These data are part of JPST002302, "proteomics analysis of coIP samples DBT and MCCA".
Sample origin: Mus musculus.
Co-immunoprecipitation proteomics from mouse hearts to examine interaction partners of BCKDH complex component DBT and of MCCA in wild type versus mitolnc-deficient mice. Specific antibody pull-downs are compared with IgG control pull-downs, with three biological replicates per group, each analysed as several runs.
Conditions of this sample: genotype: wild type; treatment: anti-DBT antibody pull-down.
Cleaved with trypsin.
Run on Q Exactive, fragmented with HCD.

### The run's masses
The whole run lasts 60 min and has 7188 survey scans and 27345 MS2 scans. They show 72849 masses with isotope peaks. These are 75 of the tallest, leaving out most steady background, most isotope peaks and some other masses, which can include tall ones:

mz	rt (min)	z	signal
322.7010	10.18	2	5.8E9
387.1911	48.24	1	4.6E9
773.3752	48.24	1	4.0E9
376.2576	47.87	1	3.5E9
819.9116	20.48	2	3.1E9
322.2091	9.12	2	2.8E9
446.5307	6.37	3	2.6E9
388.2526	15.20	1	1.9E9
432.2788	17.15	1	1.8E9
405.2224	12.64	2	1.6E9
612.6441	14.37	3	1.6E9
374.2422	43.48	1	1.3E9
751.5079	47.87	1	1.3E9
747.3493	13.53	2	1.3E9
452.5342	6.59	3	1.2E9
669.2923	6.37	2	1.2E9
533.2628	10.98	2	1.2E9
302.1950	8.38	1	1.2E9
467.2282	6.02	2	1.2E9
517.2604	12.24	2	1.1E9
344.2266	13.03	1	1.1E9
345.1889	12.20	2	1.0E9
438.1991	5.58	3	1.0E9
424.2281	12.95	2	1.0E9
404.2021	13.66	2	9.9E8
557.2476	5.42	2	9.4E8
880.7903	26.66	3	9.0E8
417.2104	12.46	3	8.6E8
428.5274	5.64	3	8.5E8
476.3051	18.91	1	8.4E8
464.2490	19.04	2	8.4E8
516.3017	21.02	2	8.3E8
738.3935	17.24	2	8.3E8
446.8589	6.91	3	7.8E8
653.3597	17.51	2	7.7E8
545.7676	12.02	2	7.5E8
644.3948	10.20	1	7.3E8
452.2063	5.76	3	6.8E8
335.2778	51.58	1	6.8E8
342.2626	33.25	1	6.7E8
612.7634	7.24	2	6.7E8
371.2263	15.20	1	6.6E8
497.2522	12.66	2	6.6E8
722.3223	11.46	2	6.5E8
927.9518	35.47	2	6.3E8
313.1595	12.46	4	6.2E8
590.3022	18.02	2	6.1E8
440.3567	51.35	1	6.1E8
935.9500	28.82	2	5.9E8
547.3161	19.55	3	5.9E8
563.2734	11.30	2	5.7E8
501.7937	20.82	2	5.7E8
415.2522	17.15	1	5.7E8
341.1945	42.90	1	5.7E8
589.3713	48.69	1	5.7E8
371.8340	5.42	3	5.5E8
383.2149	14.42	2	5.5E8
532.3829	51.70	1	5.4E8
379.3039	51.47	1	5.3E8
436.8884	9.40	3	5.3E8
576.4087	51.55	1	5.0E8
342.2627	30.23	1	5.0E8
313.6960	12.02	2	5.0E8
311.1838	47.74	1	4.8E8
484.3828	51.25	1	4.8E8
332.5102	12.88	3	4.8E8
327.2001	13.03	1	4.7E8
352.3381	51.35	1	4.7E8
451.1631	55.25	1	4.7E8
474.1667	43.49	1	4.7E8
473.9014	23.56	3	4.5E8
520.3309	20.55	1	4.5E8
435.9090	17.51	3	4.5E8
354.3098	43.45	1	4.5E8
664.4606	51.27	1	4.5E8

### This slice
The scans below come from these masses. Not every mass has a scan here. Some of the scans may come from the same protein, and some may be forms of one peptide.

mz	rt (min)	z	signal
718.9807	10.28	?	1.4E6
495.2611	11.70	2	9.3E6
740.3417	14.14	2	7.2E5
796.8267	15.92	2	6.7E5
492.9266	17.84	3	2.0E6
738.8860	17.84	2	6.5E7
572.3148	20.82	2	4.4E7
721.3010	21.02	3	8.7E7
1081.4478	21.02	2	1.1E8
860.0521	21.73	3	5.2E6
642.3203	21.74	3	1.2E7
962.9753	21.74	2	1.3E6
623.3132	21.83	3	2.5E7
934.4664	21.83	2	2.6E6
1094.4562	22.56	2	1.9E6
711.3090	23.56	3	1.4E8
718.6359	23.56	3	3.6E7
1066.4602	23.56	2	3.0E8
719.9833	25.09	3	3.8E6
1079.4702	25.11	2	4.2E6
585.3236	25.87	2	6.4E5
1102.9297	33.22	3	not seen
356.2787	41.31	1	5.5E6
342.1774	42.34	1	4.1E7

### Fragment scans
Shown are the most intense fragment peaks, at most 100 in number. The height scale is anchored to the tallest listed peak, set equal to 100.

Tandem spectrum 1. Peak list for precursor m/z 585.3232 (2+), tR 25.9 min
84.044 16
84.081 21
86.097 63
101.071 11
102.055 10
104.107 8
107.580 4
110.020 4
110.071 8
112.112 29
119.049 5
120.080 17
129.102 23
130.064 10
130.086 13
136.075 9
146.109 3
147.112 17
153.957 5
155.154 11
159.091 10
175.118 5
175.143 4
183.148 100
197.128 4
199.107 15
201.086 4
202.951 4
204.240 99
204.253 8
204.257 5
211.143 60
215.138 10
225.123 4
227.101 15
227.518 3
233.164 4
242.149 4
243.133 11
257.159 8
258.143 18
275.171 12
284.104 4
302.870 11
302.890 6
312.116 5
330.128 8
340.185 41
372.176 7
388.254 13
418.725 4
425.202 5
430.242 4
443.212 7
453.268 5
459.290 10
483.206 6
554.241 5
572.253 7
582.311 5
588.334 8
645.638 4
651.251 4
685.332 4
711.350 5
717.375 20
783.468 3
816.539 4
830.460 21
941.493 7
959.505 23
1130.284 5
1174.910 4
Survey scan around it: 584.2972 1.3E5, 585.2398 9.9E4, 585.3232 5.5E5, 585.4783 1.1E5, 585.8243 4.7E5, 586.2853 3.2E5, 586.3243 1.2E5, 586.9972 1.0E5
Hits:
* [Delta:H(2)C(2)]-LAELEEALQK [0.85]
* none of these [0.15]
Source protein: Keratin, type II cytoskeletal 5 (KRT5, P13647, Homo sapiens) (or a close relative), a common contaminant
Marked peaks: 183.148 [a2], 86.097 [imm(L/I)], 211.143 [b2], 340.185 [b3], 112.112 [a1], 129.102 [y1-18], 959.505 [y8], 830.460 [y7], 84.081 [imm(K-17)], 717.375 [y6], 258.143 [y2-17], 147.112 [y1], 84.044 [imm(E-18)], 130.086 [y1-17], 388.254 [y3], 275.171 [y2], 243.133 [internal EL], 101.071 [imm(Q)], 215.138 [internal EL-28], 102.055 [imm(E)], 459.290 [y4], 257.159 [y2-18], 588.334 [y5], 330.128 [internal EEA], 941.493 [y8-18], 443.212 [internal AELE], 372.176 [internal ELE], 453.268 [b4], 582.311 [b5], 711.350 [b6], 312.116 [internal EEA-18], 242.149 [internal LQ], 225.123 [internal EL-18], 201.086 [internal AE]

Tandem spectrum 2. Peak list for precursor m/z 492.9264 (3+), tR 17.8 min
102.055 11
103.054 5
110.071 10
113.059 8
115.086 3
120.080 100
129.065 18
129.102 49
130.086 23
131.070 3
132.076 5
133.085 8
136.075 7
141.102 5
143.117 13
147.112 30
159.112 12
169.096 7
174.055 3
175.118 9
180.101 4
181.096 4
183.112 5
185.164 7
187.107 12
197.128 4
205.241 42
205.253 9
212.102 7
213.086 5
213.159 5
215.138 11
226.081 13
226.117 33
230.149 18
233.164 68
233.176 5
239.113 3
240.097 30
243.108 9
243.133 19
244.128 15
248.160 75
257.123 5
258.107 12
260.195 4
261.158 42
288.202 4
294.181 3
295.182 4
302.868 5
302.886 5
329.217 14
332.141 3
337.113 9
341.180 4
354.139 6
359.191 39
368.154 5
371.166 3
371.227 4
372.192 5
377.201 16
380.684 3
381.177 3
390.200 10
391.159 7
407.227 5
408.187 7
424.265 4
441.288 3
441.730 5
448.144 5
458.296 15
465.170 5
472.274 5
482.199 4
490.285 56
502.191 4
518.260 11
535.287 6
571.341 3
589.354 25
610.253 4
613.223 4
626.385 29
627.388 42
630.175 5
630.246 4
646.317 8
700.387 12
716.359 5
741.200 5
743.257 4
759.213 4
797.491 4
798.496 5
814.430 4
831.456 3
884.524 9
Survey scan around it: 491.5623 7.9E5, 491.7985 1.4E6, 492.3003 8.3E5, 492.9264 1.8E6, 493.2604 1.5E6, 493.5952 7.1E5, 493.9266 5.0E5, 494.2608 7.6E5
Hits:
* FLEQQNQVLETK [0.99]
Source protein: Keratin, type II cytoskeletal 72 (Krt72, Q6IME9) (or a close relative), a common contaminant
Marked peaks: 120.080 [imm(F)], 248.160 [y2], 233.164 [a2], 490.285 [y4], 129.102 [y1-18], 261.158 [b2], 359.191 [y3-18], 240.097 [internal EQ-18], 147.112 [y1], 589.354 [y5], 130.086 [y1-17], 243.133 [internal LE], 230.149 [y2-18], 377.201 [y3], 700.387 [y6-17], 258.107 [internal EQ], 215.138 [internal LE-28], 518.260 [b4], 102.055 [imm(E)], 390.200 [b3], 243.108 [internal QN], 646.317 [b5], 185.164 [internal VL-28], 535.287 [y9-18^2], 407.227 [y7-18^2], 257.123 [internal QQ], 472.274 [y4-18], 372.192 [b3-18], 213.159 [internal VL], 180.101 [y3-18^2], 814.430 [y7-17], 295.182 [y5^2], 831.456 [y7], 371.166 [internal QQN], 571.341 [y5-18]

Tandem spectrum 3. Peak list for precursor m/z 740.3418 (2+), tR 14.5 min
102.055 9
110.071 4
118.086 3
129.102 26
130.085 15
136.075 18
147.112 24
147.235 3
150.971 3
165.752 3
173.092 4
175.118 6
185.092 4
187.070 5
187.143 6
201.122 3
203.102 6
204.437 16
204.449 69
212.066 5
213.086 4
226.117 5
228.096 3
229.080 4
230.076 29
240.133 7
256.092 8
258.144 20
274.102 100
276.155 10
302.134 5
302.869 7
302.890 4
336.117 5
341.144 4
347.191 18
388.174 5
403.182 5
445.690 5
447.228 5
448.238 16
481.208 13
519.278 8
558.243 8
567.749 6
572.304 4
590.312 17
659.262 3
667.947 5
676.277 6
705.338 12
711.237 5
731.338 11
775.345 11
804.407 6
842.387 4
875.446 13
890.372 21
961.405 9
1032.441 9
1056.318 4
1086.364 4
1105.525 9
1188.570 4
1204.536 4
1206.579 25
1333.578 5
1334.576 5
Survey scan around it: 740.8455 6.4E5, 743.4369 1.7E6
Hits:
* GESTTEAVDAATAEK [0.75]
* none of these [0.25]
Marked peaks: 274.102 [b3], 129.102 [y1-18], 1206.579 [y12], 147.112 [y1], 890.372 [b9], 258.144 [y2-18], 347.191 [y3], 590.312 [y6], 448.238 [y4], 130.085 [y1-17], 875.446 [y9], 705.338 [y7], 731.338 [prec-18^2], 775.345 [b8], 276.155 [y2], 1032.441 [b11], 961.405 [b10], 1105.525 [y11], 102.055 [imm(E)], 519.278 [y5], 256.092 [b3-18], 676.277 [b7], 203.102 [internal TT], 804.407 [y8], 1334.576 [b14 13C], 187.070 [b2], 1333.578 [b14], 302.134 [internal TEA], 403.182 [internal TTEA], 185.092 [internal TT-18], 1188.570 [y12-18], 1204.536 [b13], 173.092 [internal AT], 572.304 [y6-18]

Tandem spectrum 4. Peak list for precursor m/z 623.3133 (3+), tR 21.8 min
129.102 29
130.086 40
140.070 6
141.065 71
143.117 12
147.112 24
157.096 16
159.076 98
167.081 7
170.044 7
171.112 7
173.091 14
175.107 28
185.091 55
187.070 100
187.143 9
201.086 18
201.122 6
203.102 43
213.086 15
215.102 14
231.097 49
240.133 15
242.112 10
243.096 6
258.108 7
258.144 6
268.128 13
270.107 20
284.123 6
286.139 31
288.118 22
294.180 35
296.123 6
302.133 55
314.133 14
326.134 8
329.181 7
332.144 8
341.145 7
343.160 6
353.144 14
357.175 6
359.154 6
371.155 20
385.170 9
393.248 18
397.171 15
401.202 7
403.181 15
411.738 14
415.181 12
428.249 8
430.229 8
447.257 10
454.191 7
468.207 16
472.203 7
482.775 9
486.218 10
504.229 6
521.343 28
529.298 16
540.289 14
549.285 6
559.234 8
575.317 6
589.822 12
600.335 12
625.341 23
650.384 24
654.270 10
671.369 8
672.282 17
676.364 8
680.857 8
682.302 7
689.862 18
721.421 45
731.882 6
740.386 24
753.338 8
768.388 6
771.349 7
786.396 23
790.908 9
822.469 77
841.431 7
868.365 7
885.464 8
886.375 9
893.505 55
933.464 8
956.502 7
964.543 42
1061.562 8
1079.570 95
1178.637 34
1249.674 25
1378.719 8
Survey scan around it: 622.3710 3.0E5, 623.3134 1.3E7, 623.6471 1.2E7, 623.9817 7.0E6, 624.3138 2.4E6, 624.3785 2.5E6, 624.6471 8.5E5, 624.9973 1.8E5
Hits:
* GETTTEAVDAATAEKVFK [0.99]
Source protein: Immunoglobulin G-binding protein G (spg, P06654, Streptococcus sp.), a common contaminant
Marked peaks: 187.070 [b2], 159.076 [a2], 1079.570 [y10], 822.469 [y7], 302.133 [internal TEA], 185.091 [internal TT-18], 893.505 [y8], 231.097 [internal ET], 721.421 [y6], 203.102 [internal TT], 964.543 [y9], 130.086 [y1-17], 294.180 [y2], 1178.637 [y11], 286.139 [internal AVD], 129.102 [y1-18], 521.343 [y4], 175.107 [internal TT-28], 1249.674 [y12], 650.384 [y5], 740.386 [y14^2], 147.112 [y1], 625.341 [y12^2], 288.118 [b3], 270.107 [b3-18], 371.155 [b4-18], 689.862 [y13^2], 201.086 [internal EA], 393.248 [y3], 672.282 [b7-18], 213.086 [internal ET-18], 240.133 [internal EK-18], 403.181 [internal TTEA], 173.091 [internal AT], 314.133 [internal ETT-18], 215.102 [internal VD], 411.738 [y7^2], 540.289 [y10^2], 415.181 [internal EAVD], 143.117 [internal AV-28], 589.822 [y11^2], 447.257 [y8^2], 790.908 [y15^2], 482.775 [y9^2], 886.375 [b9-18], 680.857 [y13-18^2], 428.249 [internal AEKV], 430.229 [internal TAEK], 332.144 [internal ETT], 1061.562 [y10-18], 1378.719 [y13], 841.431 [y16^2], 401.202 [internal TEAV], 329.181 [internal AEK], 472.203 [b5-18], 771.349 [b8-18], 258.108 [internal DAA], 171.112 [internal AV], 284.123 [internal TEA-18], 258.144 [internal EK], 357.175 [internal AVDA], 359.154 [internal DAAT]

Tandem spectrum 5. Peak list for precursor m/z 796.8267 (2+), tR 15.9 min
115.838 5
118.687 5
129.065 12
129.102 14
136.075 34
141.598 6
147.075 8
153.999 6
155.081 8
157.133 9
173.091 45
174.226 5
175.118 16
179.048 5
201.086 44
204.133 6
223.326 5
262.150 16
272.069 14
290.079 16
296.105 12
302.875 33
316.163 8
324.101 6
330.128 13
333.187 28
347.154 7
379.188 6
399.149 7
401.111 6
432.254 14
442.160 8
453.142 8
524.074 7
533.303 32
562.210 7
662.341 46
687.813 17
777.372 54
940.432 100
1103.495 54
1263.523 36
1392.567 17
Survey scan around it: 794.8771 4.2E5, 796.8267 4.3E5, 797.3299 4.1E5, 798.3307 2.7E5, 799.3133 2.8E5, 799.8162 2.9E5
Hits:
* AEEC[Carbamidomethyl]YYDETVASR [0.99]
Source protein: Laminin subunit alpha-2 (Lama2, Q60675)
Marked peaks: 940.432 [y8], 1103.495 [y9], 777.372 [y7], 662.341 [y6], 173.091 [a2], 201.086 [b2], 1263.523 [y10], 136.075 [imm(Y)], 533.303 [y5], 333.187 [y3], 1392.567 [y11], 175.118 [y1], 262.150 [y2], 290.079 [internal EC[Carbamidomethyl]], 432.254 [y4], 272.069 [internal EC[Carbamidomethyl]-18], 330.128 [b3], 296.105 [internal C[Carbamidomethyl]Y-28], 316.163 [y3-17], 453.142 [internal EC[Carbamidomethyl]Y], 442.160 [internal YYD], 324.101 [internal C[Carbamidomethyl]Y]

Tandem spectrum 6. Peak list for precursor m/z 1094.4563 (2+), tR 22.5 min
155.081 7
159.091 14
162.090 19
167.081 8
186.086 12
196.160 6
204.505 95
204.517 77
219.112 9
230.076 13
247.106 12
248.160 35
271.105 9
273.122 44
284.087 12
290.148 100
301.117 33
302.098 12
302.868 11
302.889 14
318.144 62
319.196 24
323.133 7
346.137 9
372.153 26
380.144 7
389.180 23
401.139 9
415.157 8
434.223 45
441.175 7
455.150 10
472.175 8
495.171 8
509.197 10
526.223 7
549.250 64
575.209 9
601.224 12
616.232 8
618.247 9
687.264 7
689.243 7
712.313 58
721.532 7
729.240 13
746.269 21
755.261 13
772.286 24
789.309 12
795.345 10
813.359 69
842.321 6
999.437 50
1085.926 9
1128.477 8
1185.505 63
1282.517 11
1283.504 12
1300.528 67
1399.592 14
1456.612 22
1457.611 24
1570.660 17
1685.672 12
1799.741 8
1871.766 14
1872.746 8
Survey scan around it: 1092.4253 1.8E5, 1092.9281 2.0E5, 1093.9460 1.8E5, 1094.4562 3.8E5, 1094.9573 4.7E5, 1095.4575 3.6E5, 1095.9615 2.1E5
Hits:
* [Delta:H(2)C(2)]-QYANDNGVDGEWTYDDATK [0.80]
* none of these [0.20]
Source protein: Immunoglobulin G-binding protein G (spg, P06654, Streptococcus sp.), a common contaminant, if the peptide is right
Marked peaks: 290.148 [a2], 813.359 [y7], 1300.528 [y11], 549.250 [y5], 1185.505 [y10], 318.144 [b2], 712.313 [y6], 999.437 [y8], 434.223 [y4], 248.160 [y2], 301.117 [b2-17], 372.153 [b3-17], 319.196 [y3], 1457.611 [y13 13C], 772.286 [b7-17], 389.180 [b3], 1456.612 [y13], 1570.660 [y14], 159.091 [imm(W)], 1399.592 [y12], 230.076 [internal ND], 1283.504 [y11-17], 284.087 [internal DGE-18], 186.086 [internal AN], 789.309 [b7], 601.224 [b5-17], 302.098 [internal DGE], 1685.672 [y15], 1282.517 [y11-18], 795.345 [y7-18], 618.247 [b5], 401.139 [internal NDNG], 1128.477 [y9], 1799.741 [y16], 415.157 [internal ANDN], 495.171 [internal TYDD], 155.081 [b1], 380.144 [internal TYD]

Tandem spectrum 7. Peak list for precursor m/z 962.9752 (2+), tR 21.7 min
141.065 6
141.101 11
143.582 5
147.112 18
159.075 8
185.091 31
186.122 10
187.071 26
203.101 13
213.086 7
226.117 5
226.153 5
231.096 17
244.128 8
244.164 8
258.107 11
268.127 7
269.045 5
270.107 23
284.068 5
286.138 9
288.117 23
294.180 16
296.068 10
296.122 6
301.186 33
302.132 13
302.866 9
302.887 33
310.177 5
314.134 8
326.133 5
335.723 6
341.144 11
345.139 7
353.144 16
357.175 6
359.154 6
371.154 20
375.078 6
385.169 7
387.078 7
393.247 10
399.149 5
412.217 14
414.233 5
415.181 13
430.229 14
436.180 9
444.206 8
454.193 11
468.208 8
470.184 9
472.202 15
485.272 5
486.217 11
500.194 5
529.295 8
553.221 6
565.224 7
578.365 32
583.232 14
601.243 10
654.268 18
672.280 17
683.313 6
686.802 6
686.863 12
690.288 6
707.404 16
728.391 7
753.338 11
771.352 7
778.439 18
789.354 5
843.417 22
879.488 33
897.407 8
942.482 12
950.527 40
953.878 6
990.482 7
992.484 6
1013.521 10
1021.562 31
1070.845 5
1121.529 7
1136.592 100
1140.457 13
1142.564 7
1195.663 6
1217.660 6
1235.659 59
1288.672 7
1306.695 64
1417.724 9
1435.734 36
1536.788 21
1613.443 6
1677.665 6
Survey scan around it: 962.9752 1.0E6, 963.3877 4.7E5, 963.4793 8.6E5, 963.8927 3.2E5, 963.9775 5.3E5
Compared with scan 4, the neutral mass is about 57.02 Da heavier. Recurring here: that scan's b2, b3, y1, y2 and y3. Shifted by that mass: scan 4's y4 to 578.365, y5 to 707.404, y6 to 778.439, y7 to 879.488, y8 to 950.527.
Hits:
* GETTTEAVDAATAEK[Carbamidomethyl]VFK [0.90]
Source protein: Immunoglobulin G-binding protein G (spg, P06654, Streptococcus sp.), a common contaminant
Marked peaks: 1136.592 [y10], 1306.695 [y12], 1235.659 [y11], 950.527 [y8], 1435.734 [y13], 879.488 [y7], 578.365 [y4], 185.091 [internal TT-18], 1021.562 [y9], 187.071 [b2], 270.107 [b3-18], 288.117 [b3], 1536.788 [y14], 371.154 [b4-18], 147.112 [y1], 778.439 [y6], 672.280 [b7-18], 231.096 [internal ET], 294.180 [y2], 707.404 [y5], 472.202 [b5-18], 203.101 [internal TT], 302.132 [internal TEA], 415.181 [internal EAVD], 258.107 [internal DAA], 601.243 [b6-18], 393.247 [y3], 1417.724 [y13-18], 286.138 [internal AVD], 159.075 [a2], 244.128 [internal AAT], 771.352 [b8-18], 1288.672 [y12-18], 213.086 [internal ET-18], 690.288 [b7], 357.175 [internal AVDA], 1217.660 [y11-18], 359.154 [internal DAAT], 414.233 [internal EK[Carbamidomethyl]V], 789.354 [b8], 485.272 [internal AEK[Carbamidomethyl]V], 226.117 [internal AAT-18]

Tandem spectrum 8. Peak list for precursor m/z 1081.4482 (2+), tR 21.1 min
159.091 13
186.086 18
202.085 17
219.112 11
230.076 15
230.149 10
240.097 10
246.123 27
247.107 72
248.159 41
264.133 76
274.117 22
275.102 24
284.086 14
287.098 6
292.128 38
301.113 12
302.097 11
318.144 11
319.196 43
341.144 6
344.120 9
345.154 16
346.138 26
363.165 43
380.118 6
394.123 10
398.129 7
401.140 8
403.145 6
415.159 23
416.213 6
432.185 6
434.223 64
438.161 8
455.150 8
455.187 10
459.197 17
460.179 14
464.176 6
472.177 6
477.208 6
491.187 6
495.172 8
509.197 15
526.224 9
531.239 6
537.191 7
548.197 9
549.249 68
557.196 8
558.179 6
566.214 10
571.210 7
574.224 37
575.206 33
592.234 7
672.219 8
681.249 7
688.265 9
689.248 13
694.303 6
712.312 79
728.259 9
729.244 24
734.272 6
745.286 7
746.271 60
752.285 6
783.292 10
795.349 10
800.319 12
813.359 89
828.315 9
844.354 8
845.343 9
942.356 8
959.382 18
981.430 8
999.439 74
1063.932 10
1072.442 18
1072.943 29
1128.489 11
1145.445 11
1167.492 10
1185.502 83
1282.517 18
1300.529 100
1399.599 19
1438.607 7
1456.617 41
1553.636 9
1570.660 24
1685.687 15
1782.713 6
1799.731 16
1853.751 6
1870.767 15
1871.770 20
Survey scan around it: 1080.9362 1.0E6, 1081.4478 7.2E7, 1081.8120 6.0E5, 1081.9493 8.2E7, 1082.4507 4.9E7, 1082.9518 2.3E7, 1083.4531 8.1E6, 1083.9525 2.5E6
Hits:
* QYANDNGVDGEWTYDDATK [0.99]
Source protein: Immunoglobulin G-binding protein G (spg, P06654, Streptococcus sp.), a common contaminant
Marked peaks: 1300.529 [y11], 813.359 [y7], 1185.502 [y10], 712.312 [y6], 264.133 [a2], 999.439 [y8], 549.249 [y5], 434.223 [y4], 746.271 [b7-17], 363.165 [b3], 319.196 [y3], 1456.617 [y13], 248.159 [y2], 292.128 [b2], 574.224 [b5-18], 575.206 [b5-17], 1072.943 [prec-17^2], 346.138 [b3-17], 275.102 [b2-17], 1570.660 [y14], 415.159 [internal ANDN], 274.117 [b2-18], 1871.770 [y17 13C], 1399.599 [y12], 1282.517 [y11-18], 1072.442 [prec-18^2], 186.086 [internal AN], 959.382 [b9-18], 459.197 [b4-18], 345.154 [b3-18], 1799.731 [y16], 230.076 [internal ND], 1870.767 [y17], 1685.687 [y15], 460.179 [b4-17], 284.086 [internal DGE-18], 689.248 [b6-17], 159.091 [imm(W)], 301.113 [internal AND], 302.097 [internal DGE], 1128.489 [y9], 1145.445 [b11-18], 1167.492 [y10-18], 394.123 [internal YDD], 795.349 [y7-18], 230.149 [y2-18], 845.343 [b8-17], 344.120 [internal NDN], 1553.636 [y14-17], 688.265 [b6-18], 401.140 [internal NDNG], 981.430 [y8-18], 844.354 [b8-18], 495.172 [internal TYDD], 592.234 [b5], 1438.607 [y13-18], 745.286 [b7-18], 464.176 [internal YAND], 477.208 [b4], 694.303 [y6-18], 416.213 [y4-18], 1853.751 [y17-17], 403.145 [internal DDAT], 531.239 [y5-18], 287.098 [internal DNG], 1782.713 [y16-17]

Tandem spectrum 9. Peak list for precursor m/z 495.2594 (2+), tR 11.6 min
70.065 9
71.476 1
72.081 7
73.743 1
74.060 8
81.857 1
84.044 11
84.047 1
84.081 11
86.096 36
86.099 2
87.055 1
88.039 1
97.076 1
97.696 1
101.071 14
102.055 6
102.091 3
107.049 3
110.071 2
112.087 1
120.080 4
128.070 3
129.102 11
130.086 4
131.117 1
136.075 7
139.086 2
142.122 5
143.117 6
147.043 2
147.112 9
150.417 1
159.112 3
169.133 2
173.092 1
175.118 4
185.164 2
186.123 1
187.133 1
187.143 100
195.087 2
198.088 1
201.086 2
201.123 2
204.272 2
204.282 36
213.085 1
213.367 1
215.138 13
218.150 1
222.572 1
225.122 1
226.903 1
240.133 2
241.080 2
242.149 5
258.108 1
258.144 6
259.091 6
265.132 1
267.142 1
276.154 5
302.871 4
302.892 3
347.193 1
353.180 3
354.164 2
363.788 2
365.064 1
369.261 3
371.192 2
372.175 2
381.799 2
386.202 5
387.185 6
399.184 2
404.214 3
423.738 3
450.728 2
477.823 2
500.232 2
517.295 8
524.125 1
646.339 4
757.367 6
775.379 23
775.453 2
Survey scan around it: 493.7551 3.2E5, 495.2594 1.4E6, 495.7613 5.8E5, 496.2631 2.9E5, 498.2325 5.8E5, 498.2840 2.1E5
Hits:
* TIEELQQ[Deamidated]K [0.98]
Marked peaks: 187.143 [a2], 86.096 [imm(L/I)], 775.379 [y6], 101.071 [imm(Q)], 215.138 [b2], 84.081 [imm(K-17)], 129.102 [y1-18], 84.044 [imm(E-18)], 147.112 [y1], 74.060 [a1], 517.295 [y4], 258.144 [y2-18], 102.055 [imm(E)], 757.367 [y6-18], 387.185 [y3-17], 259.091 [internal EE], 242.149 [internal LQ], 276.154 [y2], 386.202 [y3-18], 646.339 [y5], 130.086 [y1-17], 404.214 [y3], 353.180 [internal ELQ-18], 371.192 [internal ELQ], 372.175 [internal IEE], 354.164 [internal IEE-18], 241.080 [internal EE-18], 500.232 [internal EELQ], 258.108 [internal QQ[Deamidated]]

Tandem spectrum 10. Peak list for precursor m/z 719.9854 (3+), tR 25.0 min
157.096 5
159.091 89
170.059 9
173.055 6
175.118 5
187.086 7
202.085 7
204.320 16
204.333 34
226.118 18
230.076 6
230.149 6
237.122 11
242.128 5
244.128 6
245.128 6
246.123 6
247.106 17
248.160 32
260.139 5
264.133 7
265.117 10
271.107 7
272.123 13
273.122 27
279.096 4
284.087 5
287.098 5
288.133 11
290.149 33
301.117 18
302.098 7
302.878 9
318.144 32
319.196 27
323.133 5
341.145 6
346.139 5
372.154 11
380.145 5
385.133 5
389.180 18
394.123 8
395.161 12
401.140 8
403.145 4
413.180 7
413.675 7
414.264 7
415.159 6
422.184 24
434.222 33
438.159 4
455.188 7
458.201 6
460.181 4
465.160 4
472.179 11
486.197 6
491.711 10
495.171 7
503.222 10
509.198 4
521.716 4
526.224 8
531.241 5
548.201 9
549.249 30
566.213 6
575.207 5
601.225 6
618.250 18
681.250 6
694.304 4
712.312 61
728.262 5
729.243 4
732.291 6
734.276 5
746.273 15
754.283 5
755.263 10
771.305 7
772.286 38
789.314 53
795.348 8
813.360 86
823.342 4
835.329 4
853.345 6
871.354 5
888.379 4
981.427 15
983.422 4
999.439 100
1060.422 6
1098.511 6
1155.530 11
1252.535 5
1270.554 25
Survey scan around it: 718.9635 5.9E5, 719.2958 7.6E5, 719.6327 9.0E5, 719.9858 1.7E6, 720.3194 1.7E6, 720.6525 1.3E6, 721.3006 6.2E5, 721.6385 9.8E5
Hits:
* [Delta:H(2)C(2)]-QYANDNGVDGVWTYDDATK [0.85]
* none of these [0.15]
Source protein: Immunoglobulin G-binding protein G (spg, P06654, Streptococcus sp.), a common contaminant
Marked peaks: 999.439 [y8], 159.091 [imm(W)], 813.360 [y7], 712.312 [y6], 789.314 [b7], 772.286 [b7-17], 290.149 [a2], 434.222 [y4], 318.144 [b2], 248.160 [y2], 549.249 [y5], 319.196 [y3], 1270.554 [y11], 618.250 [b5], 389.180 [b3], 301.117 [b2-17], 247.106 [internal TY-18], 981.427 [y8-18], 272.123 [internal GVD], 237.122 [internal TY-28], 372.154 [b3-17], 1155.530 [y10], 288.133 [internal WT], 503.222 [b4], 491.711 [y8-17^2], 265.117 [internal TY], 394.123 [internal YDD], 795.348 [y7-18], 401.140 [internal NDNG], 302.098 [internal DDA], 495.171 [internal TYDD], 771.305 [b7-18], 230.076 [internal ND], 230.149 [y2-18], 1098.511 [y9], 458.201 [internal DGVW], 601.225 [b5-17], 173.055 [internal DG], 415.159 [internal ANDN], 732.291 [b6], 1060.422 [b10], 486.197 [b4-17], 260.139 [internal WT-28], 287.098 [internal DNG], 157.096 [internal GV], 871.354 [b8-17], 1252.535 [y11-18], 380.145 [internal TYD], 531.241 [y5-18], 465.160 [internal YDDA], 888.379 [b8], 694.304 [y6-18], 403.145 [internal DDAT], 279.096 [internal YD]

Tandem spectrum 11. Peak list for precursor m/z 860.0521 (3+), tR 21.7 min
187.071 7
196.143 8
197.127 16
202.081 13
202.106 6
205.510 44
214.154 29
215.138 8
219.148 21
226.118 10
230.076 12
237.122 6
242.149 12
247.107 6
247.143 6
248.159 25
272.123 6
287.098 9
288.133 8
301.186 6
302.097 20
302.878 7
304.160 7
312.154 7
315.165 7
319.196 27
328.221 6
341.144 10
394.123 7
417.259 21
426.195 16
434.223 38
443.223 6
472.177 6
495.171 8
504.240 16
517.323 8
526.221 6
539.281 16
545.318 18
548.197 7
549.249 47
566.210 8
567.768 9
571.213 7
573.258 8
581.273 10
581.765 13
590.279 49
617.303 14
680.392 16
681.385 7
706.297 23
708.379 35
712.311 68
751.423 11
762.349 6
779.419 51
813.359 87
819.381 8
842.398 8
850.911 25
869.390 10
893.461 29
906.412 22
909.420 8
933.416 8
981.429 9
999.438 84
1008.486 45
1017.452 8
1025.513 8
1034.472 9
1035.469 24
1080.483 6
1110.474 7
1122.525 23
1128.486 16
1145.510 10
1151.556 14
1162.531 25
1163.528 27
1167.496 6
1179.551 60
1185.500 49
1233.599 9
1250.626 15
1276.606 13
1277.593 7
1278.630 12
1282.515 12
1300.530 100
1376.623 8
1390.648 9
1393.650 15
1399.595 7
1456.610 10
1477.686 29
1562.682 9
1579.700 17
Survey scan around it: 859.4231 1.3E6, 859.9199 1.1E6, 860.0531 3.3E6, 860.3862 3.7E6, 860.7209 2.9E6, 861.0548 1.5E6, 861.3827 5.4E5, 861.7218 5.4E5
Hits:
* [Acetyl]-VFKQYANDNGVDGEWTYDDATK [0.40]
* none of these [0.60]
Source protein: Immunoglobulin G-binding protein G (spg, P06654, Streptococcus sp.), a common contaminant, if the peptide is right
Marked peaks: 1300.530 [y11], 813.359 [y7], 999.438 [y8], 712.311 [y6], 1179.551 [b10], 779.419 [b6], 590.279 [b10^2], 1185.500 [y10], 549.249 [y5], 1008.486 [b8], 434.223 [y4], 708.379 [b5], 893.461 [b7], 319.196 [y3], 1163.528 [b10-17 13C], 248.159 [y2], 1162.531 [b10-17], 1122.525 [b9], 302.097 [internal DGE], 545.318 [b4], 1579.700 [b14], 1128.486 [y9], 1393.650 [b12], 1151.556 [a10], 581.765 [b10-17^2], 202.081 [internal ND-28], 1282.515 [y11-18], 1278.630 [b11], 230.076 [internal ND], 1145.510 [y20^2], 581.273 [b10-18^2], 1456.610 [y13], 1562.682 [b14-17], 287.098 [internal DNG], 981.429 [y8-18], 495.171 [internal TYDD], 288.133 [internal WT], 1376.623 [b12-17], 1110.474 [y9-18], 187.071 [internal GE], 394.123 [internal YDD], 1399.595 [y12], 1167.496 [y10-18], 301.186 [y3-18], 272.123 [internal GVD]

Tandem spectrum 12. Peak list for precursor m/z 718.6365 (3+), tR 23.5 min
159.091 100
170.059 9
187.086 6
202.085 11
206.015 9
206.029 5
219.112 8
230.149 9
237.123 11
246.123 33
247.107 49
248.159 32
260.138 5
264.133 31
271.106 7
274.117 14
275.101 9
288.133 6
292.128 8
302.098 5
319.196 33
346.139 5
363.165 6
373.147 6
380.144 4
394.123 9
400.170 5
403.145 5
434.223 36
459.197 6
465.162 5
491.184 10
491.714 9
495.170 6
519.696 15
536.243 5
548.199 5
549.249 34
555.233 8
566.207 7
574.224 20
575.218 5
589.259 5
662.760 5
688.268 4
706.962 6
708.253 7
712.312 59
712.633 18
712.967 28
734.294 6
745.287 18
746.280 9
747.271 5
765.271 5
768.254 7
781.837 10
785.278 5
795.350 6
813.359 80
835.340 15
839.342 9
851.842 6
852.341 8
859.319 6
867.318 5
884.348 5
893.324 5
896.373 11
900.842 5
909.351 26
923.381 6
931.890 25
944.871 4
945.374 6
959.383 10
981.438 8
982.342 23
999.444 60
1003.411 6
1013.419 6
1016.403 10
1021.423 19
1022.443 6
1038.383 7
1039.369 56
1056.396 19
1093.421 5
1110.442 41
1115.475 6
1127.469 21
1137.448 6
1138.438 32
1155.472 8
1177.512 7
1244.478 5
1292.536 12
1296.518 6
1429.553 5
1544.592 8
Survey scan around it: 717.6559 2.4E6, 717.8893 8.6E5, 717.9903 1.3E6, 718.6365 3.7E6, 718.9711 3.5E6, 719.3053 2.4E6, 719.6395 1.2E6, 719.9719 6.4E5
Hits: no peptide assigned

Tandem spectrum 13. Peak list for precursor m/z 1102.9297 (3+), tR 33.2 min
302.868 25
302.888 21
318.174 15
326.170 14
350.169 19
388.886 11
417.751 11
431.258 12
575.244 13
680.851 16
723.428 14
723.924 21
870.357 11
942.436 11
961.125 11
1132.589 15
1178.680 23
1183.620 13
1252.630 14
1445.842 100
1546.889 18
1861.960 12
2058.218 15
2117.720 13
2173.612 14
Hits:
* TFTVTEKPEVIDASELTPAVTTYK[Acetyl]LVINGK [0.40]
* none of these [0.60]
Source protein: Immunoglobulin G-binding protein G (spg, P06654, Streptococcus sp.), a common contaminant, if the peptide is right
Marked peaks: 1445.842 [y13], 1178.680 [y10], 723.924 [y13^2 13C], 350.169 [b3], 1546.889 [y14], 680.851 [b12^2], 1132.589 [b10], 318.174 [y3], 723.428 [y13^2], 326.170 [internal PEV], 1861.960 [b17], 431.258 [y4]

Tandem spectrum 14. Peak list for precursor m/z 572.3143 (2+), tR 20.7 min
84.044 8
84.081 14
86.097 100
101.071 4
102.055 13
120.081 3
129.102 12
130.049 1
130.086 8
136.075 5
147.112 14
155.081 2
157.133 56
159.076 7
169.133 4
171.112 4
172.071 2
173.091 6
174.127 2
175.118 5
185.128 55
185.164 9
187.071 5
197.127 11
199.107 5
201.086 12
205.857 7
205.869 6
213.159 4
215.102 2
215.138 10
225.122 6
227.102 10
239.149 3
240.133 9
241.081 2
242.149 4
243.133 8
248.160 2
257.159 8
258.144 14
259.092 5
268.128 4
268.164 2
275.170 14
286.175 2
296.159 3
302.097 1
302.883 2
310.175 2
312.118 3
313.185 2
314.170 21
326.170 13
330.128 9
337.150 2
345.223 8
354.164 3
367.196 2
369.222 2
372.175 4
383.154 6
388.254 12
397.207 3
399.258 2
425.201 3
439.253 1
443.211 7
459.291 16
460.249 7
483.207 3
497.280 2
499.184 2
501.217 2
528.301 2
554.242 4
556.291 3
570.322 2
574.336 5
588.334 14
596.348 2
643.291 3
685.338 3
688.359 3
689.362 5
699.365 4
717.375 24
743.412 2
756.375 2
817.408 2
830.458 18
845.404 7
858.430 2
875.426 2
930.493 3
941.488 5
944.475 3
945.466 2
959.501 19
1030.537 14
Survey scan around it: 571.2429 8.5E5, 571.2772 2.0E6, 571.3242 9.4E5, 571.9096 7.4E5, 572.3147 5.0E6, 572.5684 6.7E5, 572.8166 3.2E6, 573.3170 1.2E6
Relative to scan 1, this peptide measures about 26.02 Da lighter. Shared peaks include that scan's y1, y2, y3, y4, y5, y6, y7 and y8. Moved by the same mass: that scan's b2 to 185.128, b3 to 314.170, b5 to 556.291, b6 to 685.338.
Hits:
* LAELEEALQK [0.99]
Source protein: Keratin, type II cytoskeletal 5 (KRT5, P13647, Homo sapiens) (or a close relative), a common contaminant
Marked peaks: 86.097 [imm(L/I)], 157.133 [a2], 185.128 [b2], 717.375 [y6], 314.170 [b3], 959.501 [y8], 830.458 [y7], 459.291 [y4], 1030.537 [y9], 258.144 [y2-17], 147.112 [y1], 588.334 [y5], 275.170 [y2], 84.081 [imm(K-17)], 102.055 [imm(E)], 129.102 [y1-18], 201.086 [internal AE], 388.254 [y3], 215.138 [internal EL-28], 330.128 [internal EEA], 243.133 [internal EL], 130.086 [y1-17], 257.159 [y2-18], 84.044 [imm(E-18)], 443.211 [internal AELE], 225.122 [internal EL-18], 173.091 [internal AE-28], 941.488 [y8-18], 259.092 [internal EE], 372.175 [internal ELE], 242.149 [internal LQ], 699.365 [y6-18], 101.071 [imm(Q)], 354.164 [internal ELE-18], 556.291 [b5], 312.118 [internal EEA-18], 296.159 [b3-18], 685.338 [b6], 313.185 [internal ALQ], 756.375 [b7], 286.175 [a3], 241.081 [internal EE-18], 528.301 [a5], 570.322 [y5-18], 501.217 [internal ELEE]

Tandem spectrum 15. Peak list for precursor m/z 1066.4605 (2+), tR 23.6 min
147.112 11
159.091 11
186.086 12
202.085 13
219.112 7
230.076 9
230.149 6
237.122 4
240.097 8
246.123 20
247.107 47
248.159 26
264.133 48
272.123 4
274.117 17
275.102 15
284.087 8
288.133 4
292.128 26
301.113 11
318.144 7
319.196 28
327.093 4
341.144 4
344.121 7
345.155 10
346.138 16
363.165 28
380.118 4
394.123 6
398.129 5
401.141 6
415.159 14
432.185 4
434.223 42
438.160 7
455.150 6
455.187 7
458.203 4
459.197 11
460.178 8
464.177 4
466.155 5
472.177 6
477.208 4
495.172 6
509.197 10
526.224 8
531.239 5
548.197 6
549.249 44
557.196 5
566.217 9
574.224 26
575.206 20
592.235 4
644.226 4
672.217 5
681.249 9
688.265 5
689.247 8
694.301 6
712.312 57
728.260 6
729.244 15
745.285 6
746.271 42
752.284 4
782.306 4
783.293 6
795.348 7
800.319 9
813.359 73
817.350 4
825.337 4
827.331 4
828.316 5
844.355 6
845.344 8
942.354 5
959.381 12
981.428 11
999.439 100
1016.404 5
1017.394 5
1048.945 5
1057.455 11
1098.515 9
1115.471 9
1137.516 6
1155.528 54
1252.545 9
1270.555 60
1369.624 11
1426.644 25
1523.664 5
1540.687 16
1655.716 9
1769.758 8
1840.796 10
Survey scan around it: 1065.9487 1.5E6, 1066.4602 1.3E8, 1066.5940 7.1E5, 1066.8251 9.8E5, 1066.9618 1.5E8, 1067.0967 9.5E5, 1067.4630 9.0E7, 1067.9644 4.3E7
Against scan 10, this peptide measures about 26.03 Da lighter. Shared peaks include that scan's y4, y5, y6, y7, y8, y9, y10 and y11. Shifted by that mass: scan 10's b5 to 592.235.
Hits:
* QYANDNGVDGVWTYDDATK [0.99]
Source protein: Immunoglobulin G-binding protein G (spg, P06654, Streptococcus sp.), a common contaminant
Marked peaks: 999.439 [y8], 813.359 [y7], 1270.555 [y11], 712.312 [y6], 1155.528 [y10], 264.133 [a2], 549.249 [y5], 746.271 [b7-17], 434.223 [y4], 319.196 [y3], 363.165 [b3], 574.224 [b5-18], 292.128 [b2], 248.159 [y2], 1426.644 [y13], 575.206 [b5-17], 274.117 [b2-18], 346.138 [b3-17], 1540.687 [y14], 275.102 [b2-17], 415.159 [internal ANDN], 959.381 [b9-18], 186.086 [internal AN], 147.112 [y1], 981.428 [y8-18], 159.091 [imm(W)], 459.197 [b4-18], 1369.624 [y12], 1057.455 [prec-18^2], 301.113 [internal AND], 1840.796 [y17], 345.155 [b3-18], 230.076 [internal ND], 1655.716 [y15], 1098.515 [y9], 1115.471 [b11-18], 1252.545 [y11-18], 689.247 [b6-17], 845.344 [b8-17], 460.178 [b4-17], 1769.758 [y16], 344.121 [internal NDN], 795.348 [y7-18], 230.149 [y2-18], 495.172 [internal TYDD], 401.141 [internal NDNG], 844.355 [b8-18], 394.123 [internal YDD], 694.301 [y6-18], 1137.516 [y10-18], 745.285 [b7-18], 688.265 [b6-18], 1523.664 [y14-17], 1017.394 [b10-17], 1016.404 [b10-18], 531.239 [y5-18], 272.123 [internal GVD], 288.133 [internal WT], 477.208 [b4], 458.203 [internal DGVW], 464.177 [internal YAND], 592.235 [b5]

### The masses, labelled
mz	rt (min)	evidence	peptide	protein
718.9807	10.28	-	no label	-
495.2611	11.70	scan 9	TIEELQQ[Deamidated]K	-
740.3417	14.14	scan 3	GESTTEAVDAATAEK (uncertain)	-
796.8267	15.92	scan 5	AEEC[Carbamidomethyl]YYDETVASR	Lama2
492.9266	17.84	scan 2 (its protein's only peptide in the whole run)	FLEQQNQVLETK	Krt72 (or a close relative), a contaminant (rests on one peptide)
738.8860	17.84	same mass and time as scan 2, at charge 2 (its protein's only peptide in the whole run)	FLEQQNQVLETK	Krt72 (or a close relative), a contaminant (rests on one peptide)
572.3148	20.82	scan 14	LAELEEALQK	KRT5 of Homo sapiens (or a close relative), a contaminant
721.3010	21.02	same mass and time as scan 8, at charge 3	QYANDNGVDGEWTYDDATK	spg of Streptococcus sp., a contaminant
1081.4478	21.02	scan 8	QYANDNGVDGEWTYDDATK	spg of Streptococcus sp., a contaminant
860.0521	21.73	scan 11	[Acetyl]-VFKQYANDNGVDGEWTYDDATK (only a guess)	spg of Streptococcus sp., a contaminant, if the peptide is right
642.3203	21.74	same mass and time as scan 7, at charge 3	GETTTEAVDAATAEK[Carbamidomethyl]VFK	spg of Streptococcus sp., a contaminant
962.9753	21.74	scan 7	GETTTEAVDAATAEK[Carbamidomethyl]VFK	spg of Streptococcus sp., a contaminant
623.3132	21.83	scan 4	GETTTEAVDAATAEKVFK	spg of Streptococcus sp., a contaminant
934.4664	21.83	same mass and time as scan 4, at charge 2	GETTTEAVDAATAEKVFK	spg of Streptococcus sp., a contaminant
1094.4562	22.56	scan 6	[Delta:H(2)C(2)]-QYANDNGVDGEWTYDDATK (uncertain)	spg of Streptococcus sp., a contaminant, if the peptide is right
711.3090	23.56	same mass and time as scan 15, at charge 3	QYANDNGVDGVWTYDDATK	spg of Streptococcus sp., a contaminant
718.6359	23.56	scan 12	no label	-
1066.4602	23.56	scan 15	QYANDNGVDGVWTYDDATK	spg of Streptococcus sp., a contaminant
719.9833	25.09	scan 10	[Delta:H(2)C(2)]-QYANDNGVDGVWTYDDATK	spg of Streptococcus sp., a contaminant
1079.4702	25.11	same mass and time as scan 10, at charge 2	[Delta:H(2)C(2)]-QYANDNGVDGVWTYDDATK	spg of Streptococcus sp., a contaminant
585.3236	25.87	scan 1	[Delta:H(2)C(2)]-LAELEEALQK	KRT5 of Homo sapiens (or a close relative), a contaminant
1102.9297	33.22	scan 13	TFTVTEKPEVIDASELTPAVTTYK[Acetyl]LVINGK (only a guess)	spg of Streptococcus sp., a contaminant, if the peptide is right
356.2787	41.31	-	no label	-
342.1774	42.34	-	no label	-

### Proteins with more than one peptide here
- Scans 4, 7, 8, 10 and 15: 3 peptides of Immunoglobulin G-binding protein G (spg, P06654, Streptococcus sp.), a common contaminant. These scans cover residues 240-276 and 328-346 of its 448 residues. Scans 6, 11 and 13 may belong here too.